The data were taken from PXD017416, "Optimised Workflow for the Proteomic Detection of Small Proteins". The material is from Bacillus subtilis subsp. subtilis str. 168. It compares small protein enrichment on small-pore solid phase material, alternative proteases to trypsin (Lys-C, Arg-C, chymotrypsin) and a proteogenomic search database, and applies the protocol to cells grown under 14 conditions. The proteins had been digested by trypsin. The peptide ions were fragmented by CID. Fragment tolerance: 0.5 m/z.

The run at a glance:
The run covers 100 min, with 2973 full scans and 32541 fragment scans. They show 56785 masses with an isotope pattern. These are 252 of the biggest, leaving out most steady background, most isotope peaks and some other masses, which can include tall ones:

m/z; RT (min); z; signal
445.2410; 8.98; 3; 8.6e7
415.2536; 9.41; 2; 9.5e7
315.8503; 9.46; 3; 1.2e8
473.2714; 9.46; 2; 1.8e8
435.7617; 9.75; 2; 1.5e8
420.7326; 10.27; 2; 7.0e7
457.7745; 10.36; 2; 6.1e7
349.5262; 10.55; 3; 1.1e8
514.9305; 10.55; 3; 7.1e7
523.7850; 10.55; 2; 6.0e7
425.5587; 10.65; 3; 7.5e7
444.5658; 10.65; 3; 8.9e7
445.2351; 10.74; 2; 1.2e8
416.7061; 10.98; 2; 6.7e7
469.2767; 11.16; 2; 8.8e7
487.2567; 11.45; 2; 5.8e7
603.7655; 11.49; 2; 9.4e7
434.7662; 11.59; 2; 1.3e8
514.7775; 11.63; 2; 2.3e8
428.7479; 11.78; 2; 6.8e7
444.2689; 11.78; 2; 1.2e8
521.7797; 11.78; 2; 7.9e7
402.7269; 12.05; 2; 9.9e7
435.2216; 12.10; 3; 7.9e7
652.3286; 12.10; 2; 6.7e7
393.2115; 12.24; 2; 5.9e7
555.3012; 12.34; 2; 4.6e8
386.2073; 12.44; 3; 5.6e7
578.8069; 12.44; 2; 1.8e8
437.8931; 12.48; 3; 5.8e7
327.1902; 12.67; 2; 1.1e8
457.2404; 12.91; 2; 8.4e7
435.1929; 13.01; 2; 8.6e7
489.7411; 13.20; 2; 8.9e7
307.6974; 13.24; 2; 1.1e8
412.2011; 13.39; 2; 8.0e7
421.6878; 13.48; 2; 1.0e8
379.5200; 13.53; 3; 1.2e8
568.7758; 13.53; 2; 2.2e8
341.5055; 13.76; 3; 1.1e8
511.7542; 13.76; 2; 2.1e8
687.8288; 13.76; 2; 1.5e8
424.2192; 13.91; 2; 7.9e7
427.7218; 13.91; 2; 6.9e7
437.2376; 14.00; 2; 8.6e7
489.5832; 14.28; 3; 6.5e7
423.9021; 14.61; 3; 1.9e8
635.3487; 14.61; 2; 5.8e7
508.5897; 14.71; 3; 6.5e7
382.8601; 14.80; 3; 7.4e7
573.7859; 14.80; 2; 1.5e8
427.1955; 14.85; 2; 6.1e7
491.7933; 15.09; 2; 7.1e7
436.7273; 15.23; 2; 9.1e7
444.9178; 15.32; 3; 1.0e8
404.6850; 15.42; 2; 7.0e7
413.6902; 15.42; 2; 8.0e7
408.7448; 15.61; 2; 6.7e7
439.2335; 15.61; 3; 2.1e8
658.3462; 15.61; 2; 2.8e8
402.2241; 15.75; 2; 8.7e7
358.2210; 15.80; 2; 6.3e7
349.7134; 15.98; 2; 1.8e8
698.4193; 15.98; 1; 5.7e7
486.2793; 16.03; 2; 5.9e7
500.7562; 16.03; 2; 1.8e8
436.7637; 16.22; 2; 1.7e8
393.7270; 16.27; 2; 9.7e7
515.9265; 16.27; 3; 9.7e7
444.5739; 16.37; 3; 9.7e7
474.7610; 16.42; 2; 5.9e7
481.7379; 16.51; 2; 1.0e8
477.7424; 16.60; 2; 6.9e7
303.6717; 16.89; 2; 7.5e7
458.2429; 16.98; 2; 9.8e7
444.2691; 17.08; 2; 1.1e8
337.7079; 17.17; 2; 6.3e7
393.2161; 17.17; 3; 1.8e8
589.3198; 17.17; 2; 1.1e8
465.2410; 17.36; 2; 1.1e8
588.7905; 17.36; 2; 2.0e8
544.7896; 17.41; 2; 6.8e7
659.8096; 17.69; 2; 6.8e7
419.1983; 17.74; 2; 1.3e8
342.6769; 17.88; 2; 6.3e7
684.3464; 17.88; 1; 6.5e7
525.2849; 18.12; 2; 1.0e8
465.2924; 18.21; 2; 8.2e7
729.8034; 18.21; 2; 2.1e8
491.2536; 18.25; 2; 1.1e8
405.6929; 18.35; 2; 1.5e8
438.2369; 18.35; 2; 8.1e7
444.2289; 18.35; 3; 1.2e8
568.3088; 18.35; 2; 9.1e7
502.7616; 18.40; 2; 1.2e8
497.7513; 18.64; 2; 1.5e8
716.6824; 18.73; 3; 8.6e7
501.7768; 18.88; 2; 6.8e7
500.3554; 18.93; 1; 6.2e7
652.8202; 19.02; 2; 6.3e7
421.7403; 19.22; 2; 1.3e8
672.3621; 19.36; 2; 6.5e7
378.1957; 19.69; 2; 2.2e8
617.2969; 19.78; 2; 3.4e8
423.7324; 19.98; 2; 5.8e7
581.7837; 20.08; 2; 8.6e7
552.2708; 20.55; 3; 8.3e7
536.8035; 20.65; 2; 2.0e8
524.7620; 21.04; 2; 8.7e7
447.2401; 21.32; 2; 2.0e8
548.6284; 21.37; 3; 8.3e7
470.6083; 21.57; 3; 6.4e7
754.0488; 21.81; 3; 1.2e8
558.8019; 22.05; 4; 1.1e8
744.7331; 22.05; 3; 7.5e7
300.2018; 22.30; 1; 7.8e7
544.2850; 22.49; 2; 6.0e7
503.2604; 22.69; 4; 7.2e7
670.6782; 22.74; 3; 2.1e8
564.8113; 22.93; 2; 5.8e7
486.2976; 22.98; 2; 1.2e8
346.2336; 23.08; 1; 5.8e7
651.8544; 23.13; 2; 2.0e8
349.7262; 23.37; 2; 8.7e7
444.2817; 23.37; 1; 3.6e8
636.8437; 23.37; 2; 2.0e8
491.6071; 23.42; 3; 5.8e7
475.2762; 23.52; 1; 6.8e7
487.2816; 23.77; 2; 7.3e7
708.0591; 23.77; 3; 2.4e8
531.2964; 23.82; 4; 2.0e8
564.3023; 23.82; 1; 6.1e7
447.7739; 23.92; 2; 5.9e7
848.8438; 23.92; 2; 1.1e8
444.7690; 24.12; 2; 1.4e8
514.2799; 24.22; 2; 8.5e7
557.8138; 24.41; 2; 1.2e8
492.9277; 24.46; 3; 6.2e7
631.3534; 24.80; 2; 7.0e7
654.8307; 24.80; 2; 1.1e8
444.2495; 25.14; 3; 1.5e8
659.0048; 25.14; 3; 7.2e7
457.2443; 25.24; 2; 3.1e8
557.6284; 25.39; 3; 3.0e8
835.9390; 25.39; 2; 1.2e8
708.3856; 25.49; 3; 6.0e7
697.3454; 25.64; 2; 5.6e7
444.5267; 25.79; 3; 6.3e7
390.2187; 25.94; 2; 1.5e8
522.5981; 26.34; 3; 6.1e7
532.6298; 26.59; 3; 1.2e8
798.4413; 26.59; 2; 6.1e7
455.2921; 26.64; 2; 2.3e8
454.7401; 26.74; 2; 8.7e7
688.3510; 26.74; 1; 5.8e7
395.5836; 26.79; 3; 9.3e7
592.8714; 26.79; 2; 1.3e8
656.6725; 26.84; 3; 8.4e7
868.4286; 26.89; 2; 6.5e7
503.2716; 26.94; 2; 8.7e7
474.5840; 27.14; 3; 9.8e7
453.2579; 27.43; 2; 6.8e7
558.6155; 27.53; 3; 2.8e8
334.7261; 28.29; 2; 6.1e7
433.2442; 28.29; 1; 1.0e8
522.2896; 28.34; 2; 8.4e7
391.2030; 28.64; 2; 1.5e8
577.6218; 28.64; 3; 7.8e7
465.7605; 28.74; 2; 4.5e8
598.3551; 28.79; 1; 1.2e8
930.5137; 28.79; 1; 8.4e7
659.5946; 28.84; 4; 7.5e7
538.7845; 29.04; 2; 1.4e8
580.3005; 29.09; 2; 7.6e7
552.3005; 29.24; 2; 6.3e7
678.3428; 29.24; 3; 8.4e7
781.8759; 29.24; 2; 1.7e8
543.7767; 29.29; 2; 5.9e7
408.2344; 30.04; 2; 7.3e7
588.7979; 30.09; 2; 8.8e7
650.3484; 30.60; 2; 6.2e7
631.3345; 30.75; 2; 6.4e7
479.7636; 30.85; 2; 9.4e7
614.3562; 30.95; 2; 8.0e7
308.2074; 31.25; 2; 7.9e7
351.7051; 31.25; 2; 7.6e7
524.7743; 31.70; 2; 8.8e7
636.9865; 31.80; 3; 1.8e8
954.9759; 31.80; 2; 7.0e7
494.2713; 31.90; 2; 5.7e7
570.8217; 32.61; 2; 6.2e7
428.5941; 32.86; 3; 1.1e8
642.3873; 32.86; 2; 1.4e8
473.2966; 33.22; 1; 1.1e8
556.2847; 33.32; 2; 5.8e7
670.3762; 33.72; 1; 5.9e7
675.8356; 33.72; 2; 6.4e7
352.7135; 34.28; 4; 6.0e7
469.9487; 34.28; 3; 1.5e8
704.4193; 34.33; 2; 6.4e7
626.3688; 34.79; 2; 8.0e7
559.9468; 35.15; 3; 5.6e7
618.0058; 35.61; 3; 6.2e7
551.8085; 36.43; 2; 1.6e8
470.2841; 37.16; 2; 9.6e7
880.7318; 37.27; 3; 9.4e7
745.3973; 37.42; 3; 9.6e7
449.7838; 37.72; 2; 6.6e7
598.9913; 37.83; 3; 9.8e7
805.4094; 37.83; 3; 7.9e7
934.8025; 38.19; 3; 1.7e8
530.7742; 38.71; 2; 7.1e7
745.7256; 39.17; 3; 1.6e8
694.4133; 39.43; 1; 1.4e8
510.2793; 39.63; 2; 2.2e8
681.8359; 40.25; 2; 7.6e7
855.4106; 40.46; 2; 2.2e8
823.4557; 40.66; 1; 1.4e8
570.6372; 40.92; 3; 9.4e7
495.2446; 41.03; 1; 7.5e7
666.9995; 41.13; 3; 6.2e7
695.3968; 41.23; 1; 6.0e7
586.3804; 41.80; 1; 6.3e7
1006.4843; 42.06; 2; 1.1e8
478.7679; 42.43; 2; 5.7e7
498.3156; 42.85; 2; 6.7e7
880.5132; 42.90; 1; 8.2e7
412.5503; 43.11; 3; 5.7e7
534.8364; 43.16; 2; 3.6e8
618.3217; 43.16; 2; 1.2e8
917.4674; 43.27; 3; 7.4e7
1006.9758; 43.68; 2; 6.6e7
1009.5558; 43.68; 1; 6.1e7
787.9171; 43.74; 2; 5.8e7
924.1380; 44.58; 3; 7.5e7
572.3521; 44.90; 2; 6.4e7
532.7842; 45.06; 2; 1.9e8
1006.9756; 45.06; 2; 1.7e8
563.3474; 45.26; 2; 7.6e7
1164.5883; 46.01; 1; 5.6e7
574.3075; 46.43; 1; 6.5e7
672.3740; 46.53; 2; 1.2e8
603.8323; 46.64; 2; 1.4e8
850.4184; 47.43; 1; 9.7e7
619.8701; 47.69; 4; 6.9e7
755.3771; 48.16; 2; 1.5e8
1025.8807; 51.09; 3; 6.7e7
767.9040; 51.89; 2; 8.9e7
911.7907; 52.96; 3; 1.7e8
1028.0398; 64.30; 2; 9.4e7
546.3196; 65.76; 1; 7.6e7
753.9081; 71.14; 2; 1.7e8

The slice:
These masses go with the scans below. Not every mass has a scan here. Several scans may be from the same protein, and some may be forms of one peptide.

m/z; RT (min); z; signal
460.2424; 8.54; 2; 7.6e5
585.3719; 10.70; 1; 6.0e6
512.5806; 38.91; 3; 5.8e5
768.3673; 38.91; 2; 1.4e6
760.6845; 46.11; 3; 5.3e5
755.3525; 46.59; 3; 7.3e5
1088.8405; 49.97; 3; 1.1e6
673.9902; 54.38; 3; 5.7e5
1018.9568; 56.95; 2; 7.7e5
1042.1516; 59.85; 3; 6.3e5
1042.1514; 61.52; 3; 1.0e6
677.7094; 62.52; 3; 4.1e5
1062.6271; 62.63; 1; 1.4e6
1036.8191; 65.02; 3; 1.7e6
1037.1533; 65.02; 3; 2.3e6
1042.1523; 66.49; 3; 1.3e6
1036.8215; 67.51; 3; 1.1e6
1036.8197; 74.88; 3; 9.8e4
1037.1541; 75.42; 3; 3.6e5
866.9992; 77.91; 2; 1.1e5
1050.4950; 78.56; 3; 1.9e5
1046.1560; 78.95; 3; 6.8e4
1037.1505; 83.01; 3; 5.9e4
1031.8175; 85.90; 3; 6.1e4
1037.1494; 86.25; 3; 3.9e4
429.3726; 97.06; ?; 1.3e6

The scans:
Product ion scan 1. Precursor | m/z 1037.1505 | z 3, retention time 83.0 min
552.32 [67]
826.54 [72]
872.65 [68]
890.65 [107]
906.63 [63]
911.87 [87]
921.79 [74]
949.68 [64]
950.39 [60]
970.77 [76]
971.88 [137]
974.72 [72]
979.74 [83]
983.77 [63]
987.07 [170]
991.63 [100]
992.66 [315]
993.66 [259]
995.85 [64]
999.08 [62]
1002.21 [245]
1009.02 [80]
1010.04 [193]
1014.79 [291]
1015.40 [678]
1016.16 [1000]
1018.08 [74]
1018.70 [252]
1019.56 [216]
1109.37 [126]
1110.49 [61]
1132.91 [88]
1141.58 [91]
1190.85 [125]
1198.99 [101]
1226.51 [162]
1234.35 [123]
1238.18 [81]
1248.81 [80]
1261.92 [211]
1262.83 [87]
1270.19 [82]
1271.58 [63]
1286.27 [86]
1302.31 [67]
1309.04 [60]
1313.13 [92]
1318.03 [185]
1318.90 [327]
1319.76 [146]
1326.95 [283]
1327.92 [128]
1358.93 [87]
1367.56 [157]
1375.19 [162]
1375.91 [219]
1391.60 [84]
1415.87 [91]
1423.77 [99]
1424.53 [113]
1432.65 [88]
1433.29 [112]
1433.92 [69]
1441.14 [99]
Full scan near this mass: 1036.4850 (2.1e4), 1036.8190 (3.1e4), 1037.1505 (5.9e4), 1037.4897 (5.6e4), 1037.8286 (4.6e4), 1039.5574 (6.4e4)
Best match: M(+15.99)PDLNAADVEAAMRMVEGTARSMGIVIED selected as M+1 (confidence 0.55); M(+15.99)PDLN(+0.98)AADVEAAMRMVEGTARSMGIVIED (confidence 0.20); anything else (confidence 0.25)
The extra dalton could be deamidation or an isotope peak.
From: Large ribosomal subunit protein uL11 (rplK, Q06796), if the peptide is right
Identified fragments for the leading candidate:
y12 1248.81
y18++ 983.77
y21++ 1132.91
y22++ 1190.85
y23++ 1226.51
y24++ 1261.92
y25++ 1318.90
y26++ 1375.19
y27++ 1432.65
b26++ 1367.56
b28+++ 992.66
b18-H2O++ 950.39
b19++ or y19-H2O++ 1010.04
b27++ or y27-H2O++ 1423.77

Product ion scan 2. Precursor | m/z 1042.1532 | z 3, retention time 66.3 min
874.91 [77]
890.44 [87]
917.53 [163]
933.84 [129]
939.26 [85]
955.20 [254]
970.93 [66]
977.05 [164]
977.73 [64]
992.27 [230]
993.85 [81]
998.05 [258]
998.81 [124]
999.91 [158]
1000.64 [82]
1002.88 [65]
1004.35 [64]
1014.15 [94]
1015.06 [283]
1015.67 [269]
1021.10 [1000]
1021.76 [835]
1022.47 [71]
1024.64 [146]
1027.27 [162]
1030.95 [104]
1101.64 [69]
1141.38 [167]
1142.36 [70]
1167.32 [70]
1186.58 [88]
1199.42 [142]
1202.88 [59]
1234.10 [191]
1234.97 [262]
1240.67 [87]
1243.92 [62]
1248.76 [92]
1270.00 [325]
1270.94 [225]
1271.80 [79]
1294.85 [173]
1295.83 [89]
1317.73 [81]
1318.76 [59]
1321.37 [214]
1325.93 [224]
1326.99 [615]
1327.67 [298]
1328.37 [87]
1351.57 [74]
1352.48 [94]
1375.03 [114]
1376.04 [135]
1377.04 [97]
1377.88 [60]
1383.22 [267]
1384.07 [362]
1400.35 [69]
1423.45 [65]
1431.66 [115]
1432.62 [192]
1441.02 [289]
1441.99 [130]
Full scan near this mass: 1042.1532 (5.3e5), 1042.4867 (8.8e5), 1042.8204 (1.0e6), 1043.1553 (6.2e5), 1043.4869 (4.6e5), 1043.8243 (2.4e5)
Best match: M(+15.99)PDLNAADVEAAMRM(+15.99)VEGTARSMGIVIED (confidence 0.75); M(+15.99)PDLNAADVEAAM(+15.99)RMVEGTARSMGIVIED (confidence 0.20); M(+15.99)PDLNAADVEAAMRMVEGTARSM(+15.99)GIVIED (confidence 0.05)
The peaks do not settle the modification site.
From: Large ribosomal subunit protein uL11 (rplK, Q06796)
Identified fragments for the leading candidate:
y12 1248.76
y16++ 890.44
y19++ 1027.27
y21++ 1141.38
y23++ 1234.10
y24++ 1270.00
y25++ 1326.99
y26++ 1383.22
y27++ 1441.02
b17++ 939.26
b23++ 1240.67
b25++ 1325.93
b27++ or y27-H2O++ 1431.66

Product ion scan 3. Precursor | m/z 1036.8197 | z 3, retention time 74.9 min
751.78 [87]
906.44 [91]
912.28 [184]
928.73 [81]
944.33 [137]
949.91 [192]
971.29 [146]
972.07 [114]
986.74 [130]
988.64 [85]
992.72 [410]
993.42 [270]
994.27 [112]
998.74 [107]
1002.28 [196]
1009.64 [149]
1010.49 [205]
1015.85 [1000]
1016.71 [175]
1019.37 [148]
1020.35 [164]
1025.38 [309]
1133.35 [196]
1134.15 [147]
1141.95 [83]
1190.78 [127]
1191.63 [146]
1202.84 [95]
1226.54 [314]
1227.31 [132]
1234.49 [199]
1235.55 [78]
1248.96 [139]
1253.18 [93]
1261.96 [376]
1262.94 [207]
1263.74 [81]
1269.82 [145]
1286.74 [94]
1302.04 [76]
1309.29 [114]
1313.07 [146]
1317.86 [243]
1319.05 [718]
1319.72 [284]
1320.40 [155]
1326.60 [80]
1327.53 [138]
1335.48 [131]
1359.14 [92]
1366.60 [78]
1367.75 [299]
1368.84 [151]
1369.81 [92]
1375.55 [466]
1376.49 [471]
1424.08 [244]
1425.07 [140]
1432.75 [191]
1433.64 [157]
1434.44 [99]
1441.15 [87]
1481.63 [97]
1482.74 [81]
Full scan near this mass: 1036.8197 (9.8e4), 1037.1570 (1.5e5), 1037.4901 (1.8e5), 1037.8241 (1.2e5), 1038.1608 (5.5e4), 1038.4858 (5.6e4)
Best match: M(+15.99)PDLNAADVEAAMRMVEGTARSMGIVIED (confidence 0.98)
From: Large ribosomal subunit protein uL11 (rplK, Q06796)
Identified fragments:
y11 1191.63
y21++ 1133.35
y22++ 1190.78
y23++ 1226.54
y24++ 1261.96
y25++ 1319.05
y26++ 1375.55
y27++ 1432.75
b25++ 1317.86
b28+++ 992.72
b13-H2O 1327.53
y9 or y19++ 1019.37

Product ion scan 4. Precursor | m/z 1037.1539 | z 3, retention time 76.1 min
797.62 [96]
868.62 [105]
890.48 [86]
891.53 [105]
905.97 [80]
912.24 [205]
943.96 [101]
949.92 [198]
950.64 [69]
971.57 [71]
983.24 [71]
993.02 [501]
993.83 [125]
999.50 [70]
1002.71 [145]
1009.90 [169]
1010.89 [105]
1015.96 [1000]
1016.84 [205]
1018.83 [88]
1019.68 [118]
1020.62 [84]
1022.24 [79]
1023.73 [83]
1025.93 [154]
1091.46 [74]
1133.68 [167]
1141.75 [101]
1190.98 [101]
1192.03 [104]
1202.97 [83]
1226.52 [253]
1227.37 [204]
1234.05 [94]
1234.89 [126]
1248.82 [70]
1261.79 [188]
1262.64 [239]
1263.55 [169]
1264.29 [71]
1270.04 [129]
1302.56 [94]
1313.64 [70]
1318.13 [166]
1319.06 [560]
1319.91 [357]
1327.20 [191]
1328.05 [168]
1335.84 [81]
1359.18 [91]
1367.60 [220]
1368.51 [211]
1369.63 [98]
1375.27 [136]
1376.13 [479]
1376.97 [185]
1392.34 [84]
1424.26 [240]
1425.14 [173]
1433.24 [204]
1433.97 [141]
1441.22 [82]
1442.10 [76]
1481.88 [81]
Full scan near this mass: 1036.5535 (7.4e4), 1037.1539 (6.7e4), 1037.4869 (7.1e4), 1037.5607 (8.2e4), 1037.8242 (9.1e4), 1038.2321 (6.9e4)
Best match: M(+15.99)PDLNAADVEAAMRMVEGTAR(+0.98)SMGIVIED (confidence 0.20); M(+15.99)PDLN(+0.98)AADVEAAMRMVEGTARSMGIVIED (confidence 0.20); anything else (confidence 0.60)
The peaks do not settle the modification site.
From: Large ribosomal subunit protein uL11 (rplK, Q06796), if the peptide is right
Identified fragments for the leading candidate:
y10 1091.46
y19++ 1019.68
y21++ 1133.68
y22++ 1190.98
y23++ 1226.52
y25++ 1319.06
y26++ 1376.13
y27++ 1433.24
y28++ 1481.88
b19++ 1009.90
b24++ 1261.79
b25++ 1318.13
b26++ 1367.60
b28+++ 993.02
b18-H2O++ 950.64
b27++ or y27-H2O++ 1424.26

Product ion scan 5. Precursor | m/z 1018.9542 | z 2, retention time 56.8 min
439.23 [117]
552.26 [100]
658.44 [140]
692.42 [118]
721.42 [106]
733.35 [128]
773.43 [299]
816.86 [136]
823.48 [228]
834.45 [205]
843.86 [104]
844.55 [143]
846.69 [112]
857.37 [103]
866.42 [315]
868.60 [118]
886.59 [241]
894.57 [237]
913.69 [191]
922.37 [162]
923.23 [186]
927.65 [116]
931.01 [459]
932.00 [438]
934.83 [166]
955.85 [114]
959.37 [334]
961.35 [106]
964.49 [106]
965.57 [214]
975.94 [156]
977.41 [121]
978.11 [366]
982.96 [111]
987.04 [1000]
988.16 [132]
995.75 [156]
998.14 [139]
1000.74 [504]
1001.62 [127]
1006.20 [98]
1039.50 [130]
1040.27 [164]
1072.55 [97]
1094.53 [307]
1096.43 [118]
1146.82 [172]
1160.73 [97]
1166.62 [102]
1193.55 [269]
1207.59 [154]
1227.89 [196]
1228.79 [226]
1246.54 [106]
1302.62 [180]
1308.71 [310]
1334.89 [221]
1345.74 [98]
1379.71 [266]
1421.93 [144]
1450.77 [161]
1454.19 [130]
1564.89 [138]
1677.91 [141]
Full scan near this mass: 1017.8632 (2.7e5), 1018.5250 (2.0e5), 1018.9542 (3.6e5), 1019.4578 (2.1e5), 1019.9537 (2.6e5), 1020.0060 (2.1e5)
Best match: M(+15.99)PDLNAADVEAAMRMVEGT (confidence 0.99)
From: Large ribosomal subunit protein uL11 (rplK, Q06796)
Identified fragments:
y6 692.42
y7 823.48
y8 894.57
y9 965.57
y10 1094.53
y11 1193.55
y12 1308.71
y13 1379.71
y14 1450.77
y15 1564.89
y16 1677.91
b6 658.44
b8 844.55
b10 1072.55
b13 1345.74
b16++ 866.42
b17++ 931.01
b18++ 959.37

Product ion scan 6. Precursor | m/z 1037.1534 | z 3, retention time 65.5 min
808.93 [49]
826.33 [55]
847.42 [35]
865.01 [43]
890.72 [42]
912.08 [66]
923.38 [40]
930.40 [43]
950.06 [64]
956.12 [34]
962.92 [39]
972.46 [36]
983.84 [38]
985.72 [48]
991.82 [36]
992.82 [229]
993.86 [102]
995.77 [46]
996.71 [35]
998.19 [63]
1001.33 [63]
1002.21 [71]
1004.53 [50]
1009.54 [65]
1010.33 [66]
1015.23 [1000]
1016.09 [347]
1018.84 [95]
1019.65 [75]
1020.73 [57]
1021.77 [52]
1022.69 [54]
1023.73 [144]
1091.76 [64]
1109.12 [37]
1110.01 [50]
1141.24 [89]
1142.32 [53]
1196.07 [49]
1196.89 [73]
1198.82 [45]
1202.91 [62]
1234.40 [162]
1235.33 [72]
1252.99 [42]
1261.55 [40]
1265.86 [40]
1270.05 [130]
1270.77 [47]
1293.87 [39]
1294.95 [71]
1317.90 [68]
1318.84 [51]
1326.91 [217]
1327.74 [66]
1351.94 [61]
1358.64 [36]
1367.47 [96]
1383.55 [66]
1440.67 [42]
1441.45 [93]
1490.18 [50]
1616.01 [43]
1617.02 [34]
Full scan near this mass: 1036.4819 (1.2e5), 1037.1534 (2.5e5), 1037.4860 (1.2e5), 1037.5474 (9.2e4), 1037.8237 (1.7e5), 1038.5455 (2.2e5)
Best match: MPDLN(+0.98)AADVEAAMRMVEGTARSM(+15.99)GIVIED (confidence 0.35); MPDLNAADVEAAMRMVEGTARSM(+15.99)GIVIED selected as M+1 (confidence 0.30); anything else (confidence 0.35)
From: Large ribosomal subunit protein uL11 (rplK, Q06796), if the peptide is right
Identified fragments for the leading candidate:
y17++ 956.12
y21++ 1141.24
y23++ 1234.40
y24++ 1270.05
y25++ 1326.91
y27++ 1441.45
b26++ 1367.47
b28+++ 992.82

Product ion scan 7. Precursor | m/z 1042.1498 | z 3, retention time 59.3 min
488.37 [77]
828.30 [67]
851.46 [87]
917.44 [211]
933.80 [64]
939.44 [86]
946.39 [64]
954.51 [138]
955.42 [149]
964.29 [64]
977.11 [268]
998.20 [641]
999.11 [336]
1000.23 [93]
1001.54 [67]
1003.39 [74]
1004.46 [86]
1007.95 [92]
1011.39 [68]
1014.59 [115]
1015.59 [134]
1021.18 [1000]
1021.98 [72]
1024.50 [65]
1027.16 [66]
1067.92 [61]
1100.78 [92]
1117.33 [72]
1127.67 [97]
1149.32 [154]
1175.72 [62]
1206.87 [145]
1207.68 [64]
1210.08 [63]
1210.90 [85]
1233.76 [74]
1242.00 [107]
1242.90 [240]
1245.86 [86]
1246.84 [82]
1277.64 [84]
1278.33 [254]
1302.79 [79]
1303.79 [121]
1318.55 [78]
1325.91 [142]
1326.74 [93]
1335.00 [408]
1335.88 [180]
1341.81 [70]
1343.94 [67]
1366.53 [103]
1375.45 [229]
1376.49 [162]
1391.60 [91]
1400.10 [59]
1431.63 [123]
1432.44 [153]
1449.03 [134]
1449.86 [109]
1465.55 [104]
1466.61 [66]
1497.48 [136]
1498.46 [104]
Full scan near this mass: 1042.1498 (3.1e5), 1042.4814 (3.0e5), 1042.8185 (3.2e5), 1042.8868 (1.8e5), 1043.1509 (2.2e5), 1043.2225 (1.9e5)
Best match: MPDLNAADVEAAMRM(+15.99)VEGTARSM(+15.99)GIVIED (confidence 0.45); MPDLNAADVEAAM(+15.99)RMVEGTARSM(+15.99)GIVIED (confidence 0.45); MPDLNAADVEAAM(+15.99)RM(+15.99)VEGTARSMGIVIED (confidence 0.10)
The peaks do not settle the modification site.
From: Large ribosomal subunit protein uL11 (rplK, Q06796)
Identified fragments for the leading candidate:
y17++ 964.29
y21++ 1149.32
y22++ 1206.87
y23++ 1242.00
y24++ 1277.64
y25++ 1335.00
y26++ 1391.60
y27++ 1449.03
y28++ 1497.48
b8 828.30
b11 1127.67
b26++ 1375.45
b26+++ 917.44
b27++ 1431.63
b28+++ 998.20
b25++ or y25-H2O++ 1325.91

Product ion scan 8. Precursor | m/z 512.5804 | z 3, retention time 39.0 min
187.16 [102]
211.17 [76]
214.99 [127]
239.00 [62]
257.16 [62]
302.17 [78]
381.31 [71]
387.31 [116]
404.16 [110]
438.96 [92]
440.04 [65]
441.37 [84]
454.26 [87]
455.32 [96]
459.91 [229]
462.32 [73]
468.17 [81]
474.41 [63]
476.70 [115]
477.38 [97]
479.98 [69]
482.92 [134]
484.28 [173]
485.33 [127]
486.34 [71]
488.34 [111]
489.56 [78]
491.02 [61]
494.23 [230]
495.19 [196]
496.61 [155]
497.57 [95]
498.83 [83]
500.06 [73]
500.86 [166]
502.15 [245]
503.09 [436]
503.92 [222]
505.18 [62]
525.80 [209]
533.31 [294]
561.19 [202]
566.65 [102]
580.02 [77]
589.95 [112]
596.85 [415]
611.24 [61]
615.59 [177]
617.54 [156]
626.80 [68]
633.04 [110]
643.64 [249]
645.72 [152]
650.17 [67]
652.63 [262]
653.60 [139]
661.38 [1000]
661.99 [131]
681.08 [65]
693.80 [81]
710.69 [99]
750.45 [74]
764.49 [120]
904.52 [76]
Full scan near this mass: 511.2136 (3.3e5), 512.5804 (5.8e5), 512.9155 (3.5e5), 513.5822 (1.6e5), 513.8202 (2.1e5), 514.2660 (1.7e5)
Best match: DVEAAMRMVEGTAR (confidence 0.99)
From: Large ribosomal subunit protein uL11 (rplK, Q06796)
Identified fragments:
y4 404.16
y5 533.31
y9++ 525.80
y10++ 561.19
y11++ 596.85
y12++ 661.38
y13+++ 474.41
b2 214.99
b8 904.52
b9++ 502.15
b10++ 566.65
b12++ 645.72
b5-H2O 468.17
a2 187.16

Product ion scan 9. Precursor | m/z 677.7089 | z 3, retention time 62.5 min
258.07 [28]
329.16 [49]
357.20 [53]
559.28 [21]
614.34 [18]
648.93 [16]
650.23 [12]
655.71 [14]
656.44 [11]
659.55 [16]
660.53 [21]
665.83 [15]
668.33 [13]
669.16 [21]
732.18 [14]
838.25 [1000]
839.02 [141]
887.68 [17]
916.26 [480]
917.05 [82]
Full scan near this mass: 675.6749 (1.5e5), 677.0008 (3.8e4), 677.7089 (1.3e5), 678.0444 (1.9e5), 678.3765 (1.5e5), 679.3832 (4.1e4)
Best match: SLGVPDAAARLYSVLEELK (confidence 0.90)
From: UDP-N-acetylglucosamine--N-acetylmuramyl-(pentapeptide) pyrophosphoryl-undecaprenol N-acetylglucosamine transferase (murG, P37585)
Identified fragments:
y15++ 838.25
y15+++ 559.28
y17++ 916.26
b3 258.07
b4 357.20
a4 329.16

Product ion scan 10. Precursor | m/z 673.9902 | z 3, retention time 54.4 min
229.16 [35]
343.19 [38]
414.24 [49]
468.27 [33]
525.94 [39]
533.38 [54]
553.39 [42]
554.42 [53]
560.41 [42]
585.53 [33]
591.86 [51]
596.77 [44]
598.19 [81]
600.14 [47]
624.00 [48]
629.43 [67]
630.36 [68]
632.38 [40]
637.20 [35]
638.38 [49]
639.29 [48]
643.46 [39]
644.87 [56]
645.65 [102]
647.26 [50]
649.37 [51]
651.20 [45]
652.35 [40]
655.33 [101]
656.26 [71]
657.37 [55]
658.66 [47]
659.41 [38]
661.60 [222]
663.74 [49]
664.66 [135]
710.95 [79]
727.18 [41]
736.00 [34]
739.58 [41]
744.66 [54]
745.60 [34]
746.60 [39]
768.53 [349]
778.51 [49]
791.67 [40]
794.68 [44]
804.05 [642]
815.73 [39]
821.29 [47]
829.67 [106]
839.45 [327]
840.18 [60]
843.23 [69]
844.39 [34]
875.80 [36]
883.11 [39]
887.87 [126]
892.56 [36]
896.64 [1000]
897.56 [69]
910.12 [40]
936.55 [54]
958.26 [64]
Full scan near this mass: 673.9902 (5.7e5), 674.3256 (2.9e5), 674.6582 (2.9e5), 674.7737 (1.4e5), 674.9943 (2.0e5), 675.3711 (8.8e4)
Relative to scan 8, this peptide measures about 484.23 Da heavier. Shared peaks include scan 8's y5 and y12++. Moved by the same mass, divided by the ion's charge: scan 8's y11++ to 839.45 (y16++ here).
Best match: DLNAADVEAAMRMVEGTAR (confidence 0.99)
From: Large ribosomal subunit protein uL11 (rplK, Q06796)
Identified fragments:
y5 533.38
y6 632.38
y12++ 661.60
y14++ 768.53
y15++ 804.05
y16++ 839.45
y17++ 896.64
y17+++ 598.19
b3 343.19
b4 414.24
b6 600.14

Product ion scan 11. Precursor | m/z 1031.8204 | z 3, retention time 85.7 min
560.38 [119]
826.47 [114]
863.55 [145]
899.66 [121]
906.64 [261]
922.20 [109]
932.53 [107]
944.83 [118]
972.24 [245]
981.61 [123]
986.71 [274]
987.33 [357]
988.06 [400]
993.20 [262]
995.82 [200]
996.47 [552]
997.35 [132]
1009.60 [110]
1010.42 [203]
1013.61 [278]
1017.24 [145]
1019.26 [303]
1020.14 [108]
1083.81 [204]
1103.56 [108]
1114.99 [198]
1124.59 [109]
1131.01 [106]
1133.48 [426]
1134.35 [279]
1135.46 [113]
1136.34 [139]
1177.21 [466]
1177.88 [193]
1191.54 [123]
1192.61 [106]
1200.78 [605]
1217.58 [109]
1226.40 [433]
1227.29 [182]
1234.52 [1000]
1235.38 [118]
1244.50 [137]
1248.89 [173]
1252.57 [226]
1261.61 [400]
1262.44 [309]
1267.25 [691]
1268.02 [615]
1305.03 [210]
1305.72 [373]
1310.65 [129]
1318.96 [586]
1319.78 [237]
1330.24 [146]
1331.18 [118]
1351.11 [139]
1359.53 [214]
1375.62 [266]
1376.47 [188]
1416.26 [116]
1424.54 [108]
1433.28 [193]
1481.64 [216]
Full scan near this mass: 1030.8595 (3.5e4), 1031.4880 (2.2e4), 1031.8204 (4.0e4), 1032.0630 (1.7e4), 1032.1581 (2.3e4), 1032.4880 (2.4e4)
Relative to scan 3, the neutral mass is about 15.00 Da lighter. Shared peaks include scan 3's y11, y21++, y23++, y24++, y25++ and y26++.
Best match: MPDLN(+0.98)AADVEAAMRMVEGTARSMGIVIED (confidence 0.65); anything else (confidence 0.35)
From: Large ribosomal subunit protein uL11 (rplK, Q06796), if the peptide is right
Identified fragments:
y8 863.55
y11 1191.54
y19++ 1019.26
y20++ 1083.81
y21++ 1133.48
y23++ 1226.40
y24++ 1261.61
y25++ 1318.96
y26++ 1375.62
y27++ 1433.28
y28++ 1481.64
b27++ 1416.26
b26++ or y13-H2O 1359.53
y11 M+1 1192.61

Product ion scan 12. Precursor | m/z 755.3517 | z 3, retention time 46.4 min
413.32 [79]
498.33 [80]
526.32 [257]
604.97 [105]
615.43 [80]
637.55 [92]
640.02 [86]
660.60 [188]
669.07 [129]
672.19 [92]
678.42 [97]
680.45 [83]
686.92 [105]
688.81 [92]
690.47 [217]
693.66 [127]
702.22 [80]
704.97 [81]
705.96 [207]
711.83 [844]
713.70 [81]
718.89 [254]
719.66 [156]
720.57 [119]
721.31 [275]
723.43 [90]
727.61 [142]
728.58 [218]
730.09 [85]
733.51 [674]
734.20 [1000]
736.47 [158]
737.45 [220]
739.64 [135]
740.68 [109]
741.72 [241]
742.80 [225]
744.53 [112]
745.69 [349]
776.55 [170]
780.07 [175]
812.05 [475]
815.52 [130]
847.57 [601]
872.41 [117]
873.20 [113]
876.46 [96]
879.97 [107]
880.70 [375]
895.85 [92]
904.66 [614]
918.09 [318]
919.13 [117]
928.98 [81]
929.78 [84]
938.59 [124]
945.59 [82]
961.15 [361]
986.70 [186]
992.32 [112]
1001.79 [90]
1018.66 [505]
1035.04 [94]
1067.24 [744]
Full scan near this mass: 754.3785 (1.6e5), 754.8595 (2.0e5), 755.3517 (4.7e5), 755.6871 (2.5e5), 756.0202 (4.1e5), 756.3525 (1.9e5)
Best match: MPDLNAADVEAAMRM(+15.99)VEGTAR (confidence 0.55); MPDLNAADVEAAM(+15.99)RMVEGTAR (confidence 0.40)
The peaks do not settle the modification site.
From: Large ribosomal subunit protein uL11 (rplK, Q06796)
Identified fragments for the leading candidate:
y11++ 604.97
y13++ 718.89
y14++ 776.55
y15++ 812.05
y16++ 847.57
y17++ 904.66
y18++ 961.15
y19++ 1018.66
y20++ 1067.24
y20+++ 711.83

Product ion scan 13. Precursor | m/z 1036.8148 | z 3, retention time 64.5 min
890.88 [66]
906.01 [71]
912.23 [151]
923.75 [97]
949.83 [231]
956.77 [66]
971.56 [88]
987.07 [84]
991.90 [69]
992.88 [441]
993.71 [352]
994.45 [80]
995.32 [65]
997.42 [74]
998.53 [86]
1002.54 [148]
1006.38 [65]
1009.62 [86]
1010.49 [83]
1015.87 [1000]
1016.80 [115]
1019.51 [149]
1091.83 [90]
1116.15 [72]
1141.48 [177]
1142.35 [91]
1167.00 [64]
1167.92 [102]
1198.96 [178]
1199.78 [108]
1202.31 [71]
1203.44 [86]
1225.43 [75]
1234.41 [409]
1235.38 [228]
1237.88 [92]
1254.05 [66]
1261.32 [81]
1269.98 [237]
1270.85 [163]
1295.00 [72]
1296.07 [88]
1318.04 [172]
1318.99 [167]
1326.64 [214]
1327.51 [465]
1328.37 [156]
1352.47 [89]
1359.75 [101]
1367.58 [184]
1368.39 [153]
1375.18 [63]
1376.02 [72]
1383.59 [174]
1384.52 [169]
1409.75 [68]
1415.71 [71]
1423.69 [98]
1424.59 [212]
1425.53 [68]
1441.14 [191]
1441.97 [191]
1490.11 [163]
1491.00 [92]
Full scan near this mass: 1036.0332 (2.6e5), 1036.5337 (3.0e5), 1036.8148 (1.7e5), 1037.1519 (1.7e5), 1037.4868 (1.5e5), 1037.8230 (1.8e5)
Best match: MPDLNAADVEAAMRM(+15.99)VEGTARSMGIVIED (confidence 0.50); MPDLNAADVEAAM(+15.99)RMVEGTARSMGIVIED (confidence 0.35)
The peaks do not settle the modification site.
From: Large ribosomal subunit protein uL11 (rplK, Q06796)
Identified fragments for the leading candidate:
y9 1019.51
y20++ 1091.83
y23++ 1234.41
y24++ 1269.98
y25++ 1326.64
b22++ 1167.00
b27++ 1423.69
b28+++ 992.88
y9-NH3 1002.54

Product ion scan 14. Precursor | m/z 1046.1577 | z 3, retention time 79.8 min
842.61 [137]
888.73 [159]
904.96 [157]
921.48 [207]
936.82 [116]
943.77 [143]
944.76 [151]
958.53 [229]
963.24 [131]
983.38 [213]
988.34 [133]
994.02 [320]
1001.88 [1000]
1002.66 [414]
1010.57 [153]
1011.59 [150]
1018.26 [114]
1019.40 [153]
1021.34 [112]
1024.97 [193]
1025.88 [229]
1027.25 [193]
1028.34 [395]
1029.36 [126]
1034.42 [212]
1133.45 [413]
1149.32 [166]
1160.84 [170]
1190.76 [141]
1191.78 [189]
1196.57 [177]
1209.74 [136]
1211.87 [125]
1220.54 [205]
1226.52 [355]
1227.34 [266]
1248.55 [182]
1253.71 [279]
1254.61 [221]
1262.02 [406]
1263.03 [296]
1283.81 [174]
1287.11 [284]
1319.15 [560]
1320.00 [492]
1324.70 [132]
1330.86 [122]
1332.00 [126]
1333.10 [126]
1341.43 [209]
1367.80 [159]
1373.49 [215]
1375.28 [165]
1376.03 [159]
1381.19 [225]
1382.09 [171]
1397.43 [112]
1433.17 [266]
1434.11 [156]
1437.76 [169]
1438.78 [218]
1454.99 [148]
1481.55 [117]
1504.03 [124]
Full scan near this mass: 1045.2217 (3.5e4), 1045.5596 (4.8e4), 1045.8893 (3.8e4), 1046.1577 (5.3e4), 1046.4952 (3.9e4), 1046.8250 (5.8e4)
Against scan 3, this peptide measures about 28.01 Da heavier. Recurring here: that scan's y11, y21++, y22++, y23++, y24++ and y26++. Shifted by that mass, divided by the ion's charge: that scan's b28+++ to 1001.88.
Best match: (+27.99)-M(+15.99)PDLNAADVEAAMRMVEGTARSMGIVIED (confidence 0.80); anything else (confidence 0.20)
From: Large ribosomal subunit protein uL11 (rplK, Q06796), if the peptide is right
Identified fragments:
y11 1191.78
y12 1248.55
y21++ 1133.45
y22++ 1190.76
y23++ 1226.52
y24++ 1262.02
y26++ 1375.28
y28++ 1481.55
b13 1373.49
b26++ 1381.19
b27++ 1437.76
b28+++ 1001.88
y9 or y19++ 1019.40

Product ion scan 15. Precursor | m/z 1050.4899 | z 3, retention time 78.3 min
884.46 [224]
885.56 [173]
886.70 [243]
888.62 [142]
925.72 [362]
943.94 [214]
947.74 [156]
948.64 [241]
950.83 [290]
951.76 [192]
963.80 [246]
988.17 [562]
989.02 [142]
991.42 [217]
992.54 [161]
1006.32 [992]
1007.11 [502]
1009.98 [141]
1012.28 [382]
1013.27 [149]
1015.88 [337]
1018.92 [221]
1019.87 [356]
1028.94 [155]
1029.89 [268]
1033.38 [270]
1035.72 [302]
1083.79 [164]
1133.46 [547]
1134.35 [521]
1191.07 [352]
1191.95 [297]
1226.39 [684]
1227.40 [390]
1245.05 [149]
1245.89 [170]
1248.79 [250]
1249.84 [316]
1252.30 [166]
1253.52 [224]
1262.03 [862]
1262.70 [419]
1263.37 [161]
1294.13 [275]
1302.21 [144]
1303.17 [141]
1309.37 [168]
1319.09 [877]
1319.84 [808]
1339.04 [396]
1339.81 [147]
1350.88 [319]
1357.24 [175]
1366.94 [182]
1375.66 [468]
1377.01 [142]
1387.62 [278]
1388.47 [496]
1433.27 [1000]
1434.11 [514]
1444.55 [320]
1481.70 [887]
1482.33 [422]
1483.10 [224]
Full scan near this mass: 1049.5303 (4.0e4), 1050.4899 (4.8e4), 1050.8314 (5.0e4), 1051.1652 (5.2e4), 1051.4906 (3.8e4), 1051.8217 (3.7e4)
Relative to scan 3, this peptide measures about 41.01 Da heavier. Recurring here: that scan's y21++, y23++, y24++, y25++ and y26++. Moved by the same mass, divided by the ion's charge: that scan's b28+++ to 1006.32.
Best match: (+57.02)-MPDLNAADVEAAMRMVEGTARSMGIVIED (confidence 0.65); M(+57.02)PDLNAADVEAAMRMVEGTARSMGIVIED (confidence 0.15); MPD(+57.02)LNAADVEAAMRMVEGTARSMGIVIED (confidence 0.10)
The peaks do not settle the modification site.
From: Large ribosomal subunit protein uL11 (rplK, Q06796)
Identified fragments for the leading candidate:
y12 1248.79
y19++ 1018.92
y20++ 1083.79
y21++ 1133.46
y23++ 1226.39
y24++ 1262.03
y25++ 1319.09
y26++ 1375.66
y28++ 1481.70
b26++ 1387.62
b26+++ 925.72
b27++ 1444.55
b28+++ 1006.32

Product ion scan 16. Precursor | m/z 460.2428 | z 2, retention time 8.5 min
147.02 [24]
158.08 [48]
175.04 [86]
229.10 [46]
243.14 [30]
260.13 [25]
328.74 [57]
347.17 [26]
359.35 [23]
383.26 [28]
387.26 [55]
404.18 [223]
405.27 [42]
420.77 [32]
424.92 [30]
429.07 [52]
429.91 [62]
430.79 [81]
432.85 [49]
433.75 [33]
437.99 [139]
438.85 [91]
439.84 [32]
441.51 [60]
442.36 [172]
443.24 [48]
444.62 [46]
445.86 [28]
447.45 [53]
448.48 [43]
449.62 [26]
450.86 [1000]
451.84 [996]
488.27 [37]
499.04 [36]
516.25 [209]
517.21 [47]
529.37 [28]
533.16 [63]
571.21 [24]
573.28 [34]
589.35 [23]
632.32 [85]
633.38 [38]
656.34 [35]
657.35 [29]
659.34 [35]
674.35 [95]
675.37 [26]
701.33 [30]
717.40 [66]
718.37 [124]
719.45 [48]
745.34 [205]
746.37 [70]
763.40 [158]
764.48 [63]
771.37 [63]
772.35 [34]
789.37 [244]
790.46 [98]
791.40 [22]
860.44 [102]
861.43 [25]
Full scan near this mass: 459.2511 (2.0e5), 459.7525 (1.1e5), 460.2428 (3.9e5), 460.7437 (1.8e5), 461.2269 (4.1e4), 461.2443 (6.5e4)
Best match: RMVEGTAR (confidence 0.99)
From: Large ribosomal subunit protein uL11 (rplK, Q06796)
Identified fragments:
y1 175.04
y3 347.17
y4 404.18
y5 533.16
y6 632.32
y7 763.40
b4 516.25
b5 573.28
b6 674.35
b7 745.34
y1-NH3 158.08
y2-NH3 229.10
b6-H2O 656.34
a2 260.13
a4 488.27
a7 717.40
parent-H2O++ 450.86
y4 M+1 405.27
b4 M+1 517.21
y6 M+1 633.38
b6 M+1 675.37
y7 M+1 764.48

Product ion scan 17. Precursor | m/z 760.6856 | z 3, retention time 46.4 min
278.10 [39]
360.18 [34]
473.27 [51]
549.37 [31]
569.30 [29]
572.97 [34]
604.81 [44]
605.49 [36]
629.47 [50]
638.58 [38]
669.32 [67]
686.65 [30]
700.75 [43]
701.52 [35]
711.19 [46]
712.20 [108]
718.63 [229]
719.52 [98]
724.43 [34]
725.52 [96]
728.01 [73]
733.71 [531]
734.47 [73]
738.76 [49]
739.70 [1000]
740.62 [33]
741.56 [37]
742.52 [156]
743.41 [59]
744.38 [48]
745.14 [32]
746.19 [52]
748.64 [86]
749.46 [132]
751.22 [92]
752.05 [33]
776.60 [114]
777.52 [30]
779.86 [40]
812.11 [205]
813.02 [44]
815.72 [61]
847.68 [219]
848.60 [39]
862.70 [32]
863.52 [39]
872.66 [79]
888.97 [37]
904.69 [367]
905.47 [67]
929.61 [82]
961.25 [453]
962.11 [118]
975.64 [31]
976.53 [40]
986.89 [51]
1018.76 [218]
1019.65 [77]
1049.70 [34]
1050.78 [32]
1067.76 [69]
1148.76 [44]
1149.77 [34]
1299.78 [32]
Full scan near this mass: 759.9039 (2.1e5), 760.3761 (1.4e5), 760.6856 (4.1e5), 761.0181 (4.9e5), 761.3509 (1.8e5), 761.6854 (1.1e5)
Relative to scan 3, this peptide measures about 828.40 Da lighter. Moved by the same mass, divided by the ion's charge: scan 3's y22++ to 776.60 (y14++ here), y23++ to 812.11 (y15++ here), y24++ to 847.68 (y16++ here), y25++ to 904.69 (y17++ here), y26++ to 961.25 (y18++ here).
Best match: M(+15.99)PDLNAADVEAAMRM(+15.99)VEGTAR (confidence 0.80); M(+15.99)PDLNAADVEAAM(+15.99)RMVEGTAR (confidence 0.15)
The peaks do not settle the modification site.
From: Large ribosomal subunit protein uL11 (rplK, Q06796)
Identified fragments for the leading candidate:
y11++ 604.81
y12++ 669.32
y13++ 718.63
y14++ 776.60
y15++ 812.11
y16++ 847.68
y17++ 904.69
y18++ 961.25
y19++ 1018.76
b3 360.18
b4 473.27
b14++ 751.22
b7-NH3 712.20
b14-H2O++ 742.52

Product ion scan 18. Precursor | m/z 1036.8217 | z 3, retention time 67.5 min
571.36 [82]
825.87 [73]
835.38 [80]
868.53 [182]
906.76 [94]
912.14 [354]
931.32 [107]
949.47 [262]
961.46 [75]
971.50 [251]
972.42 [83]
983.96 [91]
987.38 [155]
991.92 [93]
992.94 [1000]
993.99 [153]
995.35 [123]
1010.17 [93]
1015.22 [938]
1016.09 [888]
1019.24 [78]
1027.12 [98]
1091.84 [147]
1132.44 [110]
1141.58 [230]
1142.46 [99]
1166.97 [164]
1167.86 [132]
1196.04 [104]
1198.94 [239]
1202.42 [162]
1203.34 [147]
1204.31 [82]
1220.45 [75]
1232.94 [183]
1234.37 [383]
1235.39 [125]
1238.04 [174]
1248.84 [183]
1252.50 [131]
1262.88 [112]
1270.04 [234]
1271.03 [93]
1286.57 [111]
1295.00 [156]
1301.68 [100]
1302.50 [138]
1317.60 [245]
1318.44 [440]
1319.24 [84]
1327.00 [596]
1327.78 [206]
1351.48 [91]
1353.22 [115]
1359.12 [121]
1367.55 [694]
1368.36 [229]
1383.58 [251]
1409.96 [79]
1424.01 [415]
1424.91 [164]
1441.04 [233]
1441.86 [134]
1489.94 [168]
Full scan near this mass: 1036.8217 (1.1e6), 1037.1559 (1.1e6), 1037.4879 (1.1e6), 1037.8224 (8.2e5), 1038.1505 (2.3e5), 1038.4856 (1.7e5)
Best match: MPDLNAADVEAAMRM(+15.99)VEGTARSMGIVIED (confidence 0.50); MPDLNAADVEAAM(+15.99)RMVEGTARSMGIVIED (confidence 0.50)
The peaks do not settle the modification site.
From: Large ribosomal subunit protein uL11 (rplK, Q06796)
Identified fragments for the leading candidate:
y18++ 991.92
y19++ 1027.12
y20++ 1091.84
y22++ 1198.94
y23++ 1234.37
y24++ 1270.04
y25++ 1327.00
y26++ 1383.58
y27++ 1441.04
b5 571.36
b17++ 931.32
b19++ 1010.17
b22++ 1166.97
b23++ 1232.94
b26++ 1367.55
b26+++ 912.14
b27++ 1424.01
b25++ or y25-H2O++ 1317.60

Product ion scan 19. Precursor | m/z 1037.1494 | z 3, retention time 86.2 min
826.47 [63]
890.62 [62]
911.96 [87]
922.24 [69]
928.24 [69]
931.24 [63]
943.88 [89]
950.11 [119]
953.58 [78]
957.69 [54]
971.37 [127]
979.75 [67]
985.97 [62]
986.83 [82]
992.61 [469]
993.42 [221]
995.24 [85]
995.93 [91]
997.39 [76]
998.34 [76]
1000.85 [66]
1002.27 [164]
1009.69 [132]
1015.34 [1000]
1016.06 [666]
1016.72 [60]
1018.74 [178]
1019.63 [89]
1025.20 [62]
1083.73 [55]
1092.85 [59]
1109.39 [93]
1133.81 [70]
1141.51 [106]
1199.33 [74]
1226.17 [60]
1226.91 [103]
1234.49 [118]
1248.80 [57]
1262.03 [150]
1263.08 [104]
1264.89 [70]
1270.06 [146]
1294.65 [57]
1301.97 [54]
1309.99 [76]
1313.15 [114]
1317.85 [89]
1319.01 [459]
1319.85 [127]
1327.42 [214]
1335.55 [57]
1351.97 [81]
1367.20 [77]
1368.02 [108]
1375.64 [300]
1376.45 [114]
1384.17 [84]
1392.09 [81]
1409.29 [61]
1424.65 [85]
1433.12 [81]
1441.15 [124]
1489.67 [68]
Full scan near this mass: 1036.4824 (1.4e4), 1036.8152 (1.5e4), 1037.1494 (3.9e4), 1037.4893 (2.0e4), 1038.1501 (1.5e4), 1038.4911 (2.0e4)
Best match: unknown

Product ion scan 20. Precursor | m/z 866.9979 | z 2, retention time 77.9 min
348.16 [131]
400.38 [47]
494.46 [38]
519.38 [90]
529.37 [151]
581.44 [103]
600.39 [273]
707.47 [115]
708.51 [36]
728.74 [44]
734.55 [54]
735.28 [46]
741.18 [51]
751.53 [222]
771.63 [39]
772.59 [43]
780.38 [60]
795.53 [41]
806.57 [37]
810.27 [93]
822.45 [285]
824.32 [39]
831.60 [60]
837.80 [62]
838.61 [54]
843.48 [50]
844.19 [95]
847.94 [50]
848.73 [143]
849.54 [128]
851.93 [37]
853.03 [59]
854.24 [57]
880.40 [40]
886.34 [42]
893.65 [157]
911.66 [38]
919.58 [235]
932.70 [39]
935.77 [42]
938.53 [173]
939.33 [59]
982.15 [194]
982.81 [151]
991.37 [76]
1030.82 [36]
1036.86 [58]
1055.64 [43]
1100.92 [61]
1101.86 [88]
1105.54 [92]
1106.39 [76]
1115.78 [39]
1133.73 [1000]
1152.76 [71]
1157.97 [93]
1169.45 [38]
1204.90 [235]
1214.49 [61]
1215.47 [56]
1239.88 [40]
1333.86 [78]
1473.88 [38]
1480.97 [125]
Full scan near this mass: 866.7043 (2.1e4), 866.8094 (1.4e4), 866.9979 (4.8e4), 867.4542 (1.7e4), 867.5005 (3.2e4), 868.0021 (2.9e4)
Best match: (+26.02)-LLFEAPTIAGISAYLK (confidence 0.85); anything else (confidence 0.15)
From: Surfactin synthase subunit 3 (srfAC, Q08787)
Identified fragments:
y4 494.46
y5 581.44
y7 751.53
y8 822.45
y9 935.77
y11 1133.73
y12 1204.90
y13 1333.86
y14 1480.97
y14++ 741.18
b3 400.38
b4 529.37
b5 600.39
b8 911.66
b9 982.81
b11 1152.76
b12 1239.88
b14 1473.88
y7-NH3 734.55
y11-H2O 1115.78
b8-H2O 893.65

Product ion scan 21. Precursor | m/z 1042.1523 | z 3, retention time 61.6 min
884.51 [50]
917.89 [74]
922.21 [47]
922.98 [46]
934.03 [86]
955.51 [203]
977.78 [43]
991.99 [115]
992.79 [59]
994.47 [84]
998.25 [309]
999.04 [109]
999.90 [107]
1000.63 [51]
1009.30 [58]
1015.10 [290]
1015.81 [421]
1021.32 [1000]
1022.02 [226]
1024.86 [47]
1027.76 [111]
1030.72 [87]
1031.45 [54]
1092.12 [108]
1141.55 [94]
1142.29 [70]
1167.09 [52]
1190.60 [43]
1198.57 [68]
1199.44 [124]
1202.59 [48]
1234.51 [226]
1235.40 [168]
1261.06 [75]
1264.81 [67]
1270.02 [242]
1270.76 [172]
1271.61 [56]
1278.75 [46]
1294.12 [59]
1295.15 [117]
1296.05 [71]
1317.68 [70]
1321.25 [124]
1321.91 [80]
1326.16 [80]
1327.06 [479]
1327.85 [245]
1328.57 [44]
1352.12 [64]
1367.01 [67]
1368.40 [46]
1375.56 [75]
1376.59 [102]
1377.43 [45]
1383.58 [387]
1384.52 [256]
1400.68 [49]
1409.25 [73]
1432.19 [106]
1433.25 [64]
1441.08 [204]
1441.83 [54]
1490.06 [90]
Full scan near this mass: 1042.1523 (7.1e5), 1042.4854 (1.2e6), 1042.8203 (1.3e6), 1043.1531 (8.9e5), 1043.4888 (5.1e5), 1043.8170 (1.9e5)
Against scan 3, this peptide measures about 16.00 Da heavier. Moved by the same mass, divided by the ion's charge: scan 3's b28+++ to 998.25, y21++ to 1141.55, y22++ to 1198.57, y23++ to 1234.51, y24++ to 1270.02.
Best match: M(+15.99)PDLNAADVEAAMRMVEGTARSM(+15.99)GIVIED (confidence 0.65); M(+15.99)PDLNAADVEAAMRM(+15.99)VEGTARSMGIVIED (confidence 0.15); M(+15.99)PDLNAADVEAAM(+15.99)RMVEGTARSMGIVIED (confidence 0.10)
The peaks do not settle the modification site.
From: Large ribosomal subunit protein uL11 (rplK, Q06796)
Identified fragments for the leading candidate:
y21++ 1141.55
y22++ 1198.57
y23++ 1234.51
y24++ 1270.02
y25++ 1327.06
y26++ 1383.58
y27++ 1441.08
b22++ 1167.09
b28+++ 998.25
y13-NH3 1376.59
b13-NH3 1328.57
y13-NH3 M+1 1377.43

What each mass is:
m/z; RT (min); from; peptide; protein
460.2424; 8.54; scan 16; RMVEGTAR; rplK
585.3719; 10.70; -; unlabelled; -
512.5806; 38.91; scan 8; DVEAAMRMVEGTAR; rplK
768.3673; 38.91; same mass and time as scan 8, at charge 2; DVEAAMRMVEGTAR; rplK
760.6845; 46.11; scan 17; M(+15.99)PDLNAADVEAAMRM(+15.99)VEGTAR (site uncertain); rplK
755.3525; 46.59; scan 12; MPDLNAADVEAAMRM(+15.99)VEGTAR (site uncertain); rplK
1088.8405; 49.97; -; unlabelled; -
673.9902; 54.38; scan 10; DLNAADVEAAMRMVEGTAR; rplK
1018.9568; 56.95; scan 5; M(+15.99)PDLNAADVEAAMRMVEGT; rplK
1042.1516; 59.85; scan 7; MPDLNAADVEAAMRM(+15.99)VEGTARSM(+15.99)GIVIED (site uncertain); rplK
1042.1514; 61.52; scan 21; M(+15.99)PDLNAADVEAAMRMVEGTARSM(+15.99)GIVIED (site uncertain); rplK
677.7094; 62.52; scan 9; SLGVPDAAARLYSVLEELK; murG
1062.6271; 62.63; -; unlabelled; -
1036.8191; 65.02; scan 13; MPDLNAADVEAAMRM(+15.99)VEGTARSMGIVIED (site uncertain); rplK
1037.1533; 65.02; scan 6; MPDLN(+0.98)AADVEAAMRMVEGTARSM(+15.99)GIVIED (only a guess); rplK, if the peptide is right
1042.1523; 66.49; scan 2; M(+15.99)PDLNAADVEAAMRM(+15.99)VEGTARSMGIVIED (site uncertain); rplK
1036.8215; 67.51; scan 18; MPDLNAADVEAAMRM(+15.99)VEGTARSMGIVIED (site uncertain); rplK
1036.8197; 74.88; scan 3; M(+15.99)PDLNAADVEAAMRMVEGTARSMGIVIED; rplK
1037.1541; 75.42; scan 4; M(+15.99)PDLNAADVEAAMRMVEGTAR(+0.98)SMGIVIED (only a guess); rplK, if the peptide is right
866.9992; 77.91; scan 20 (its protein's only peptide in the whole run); (+26.02)-LLFEAPTIAGISAYLK; srfAC (rests on one peptide)
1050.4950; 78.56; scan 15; (+57.02)-MPDLNAADVEAAMRMVEGTARSMGIVIED (site uncertain); rplK
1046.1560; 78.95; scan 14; (+27.99)-M(+15.99)PDLNAADVEAAMRMVEGTARSMGIVIED (uncertain); rplK, if the peptide is right
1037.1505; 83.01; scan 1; M(+15.99)PDLNAADVEAAMRMVEGTARSMGIVIED selected as M+1 (uncertain); rplK, if the peptide is right
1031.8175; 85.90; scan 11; MPDLN(+0.98)AADVEAAMRMVEGTARSMGIVIED (uncertain); rplK, if the peptide is right
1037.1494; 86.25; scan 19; unlabelled; -
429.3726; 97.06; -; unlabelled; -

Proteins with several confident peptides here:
- Scans 2, 3, 5, 7, 8, 10, 12, 13, 15, 16, 17, 18 and 21: 6 peptides of Large ribosomal subunit protein uL11 (rplK, Q06796). These scans cover residues 113-141 of its 141 residues. Scans 1, 4, 6, 11 and 14 may belong here too.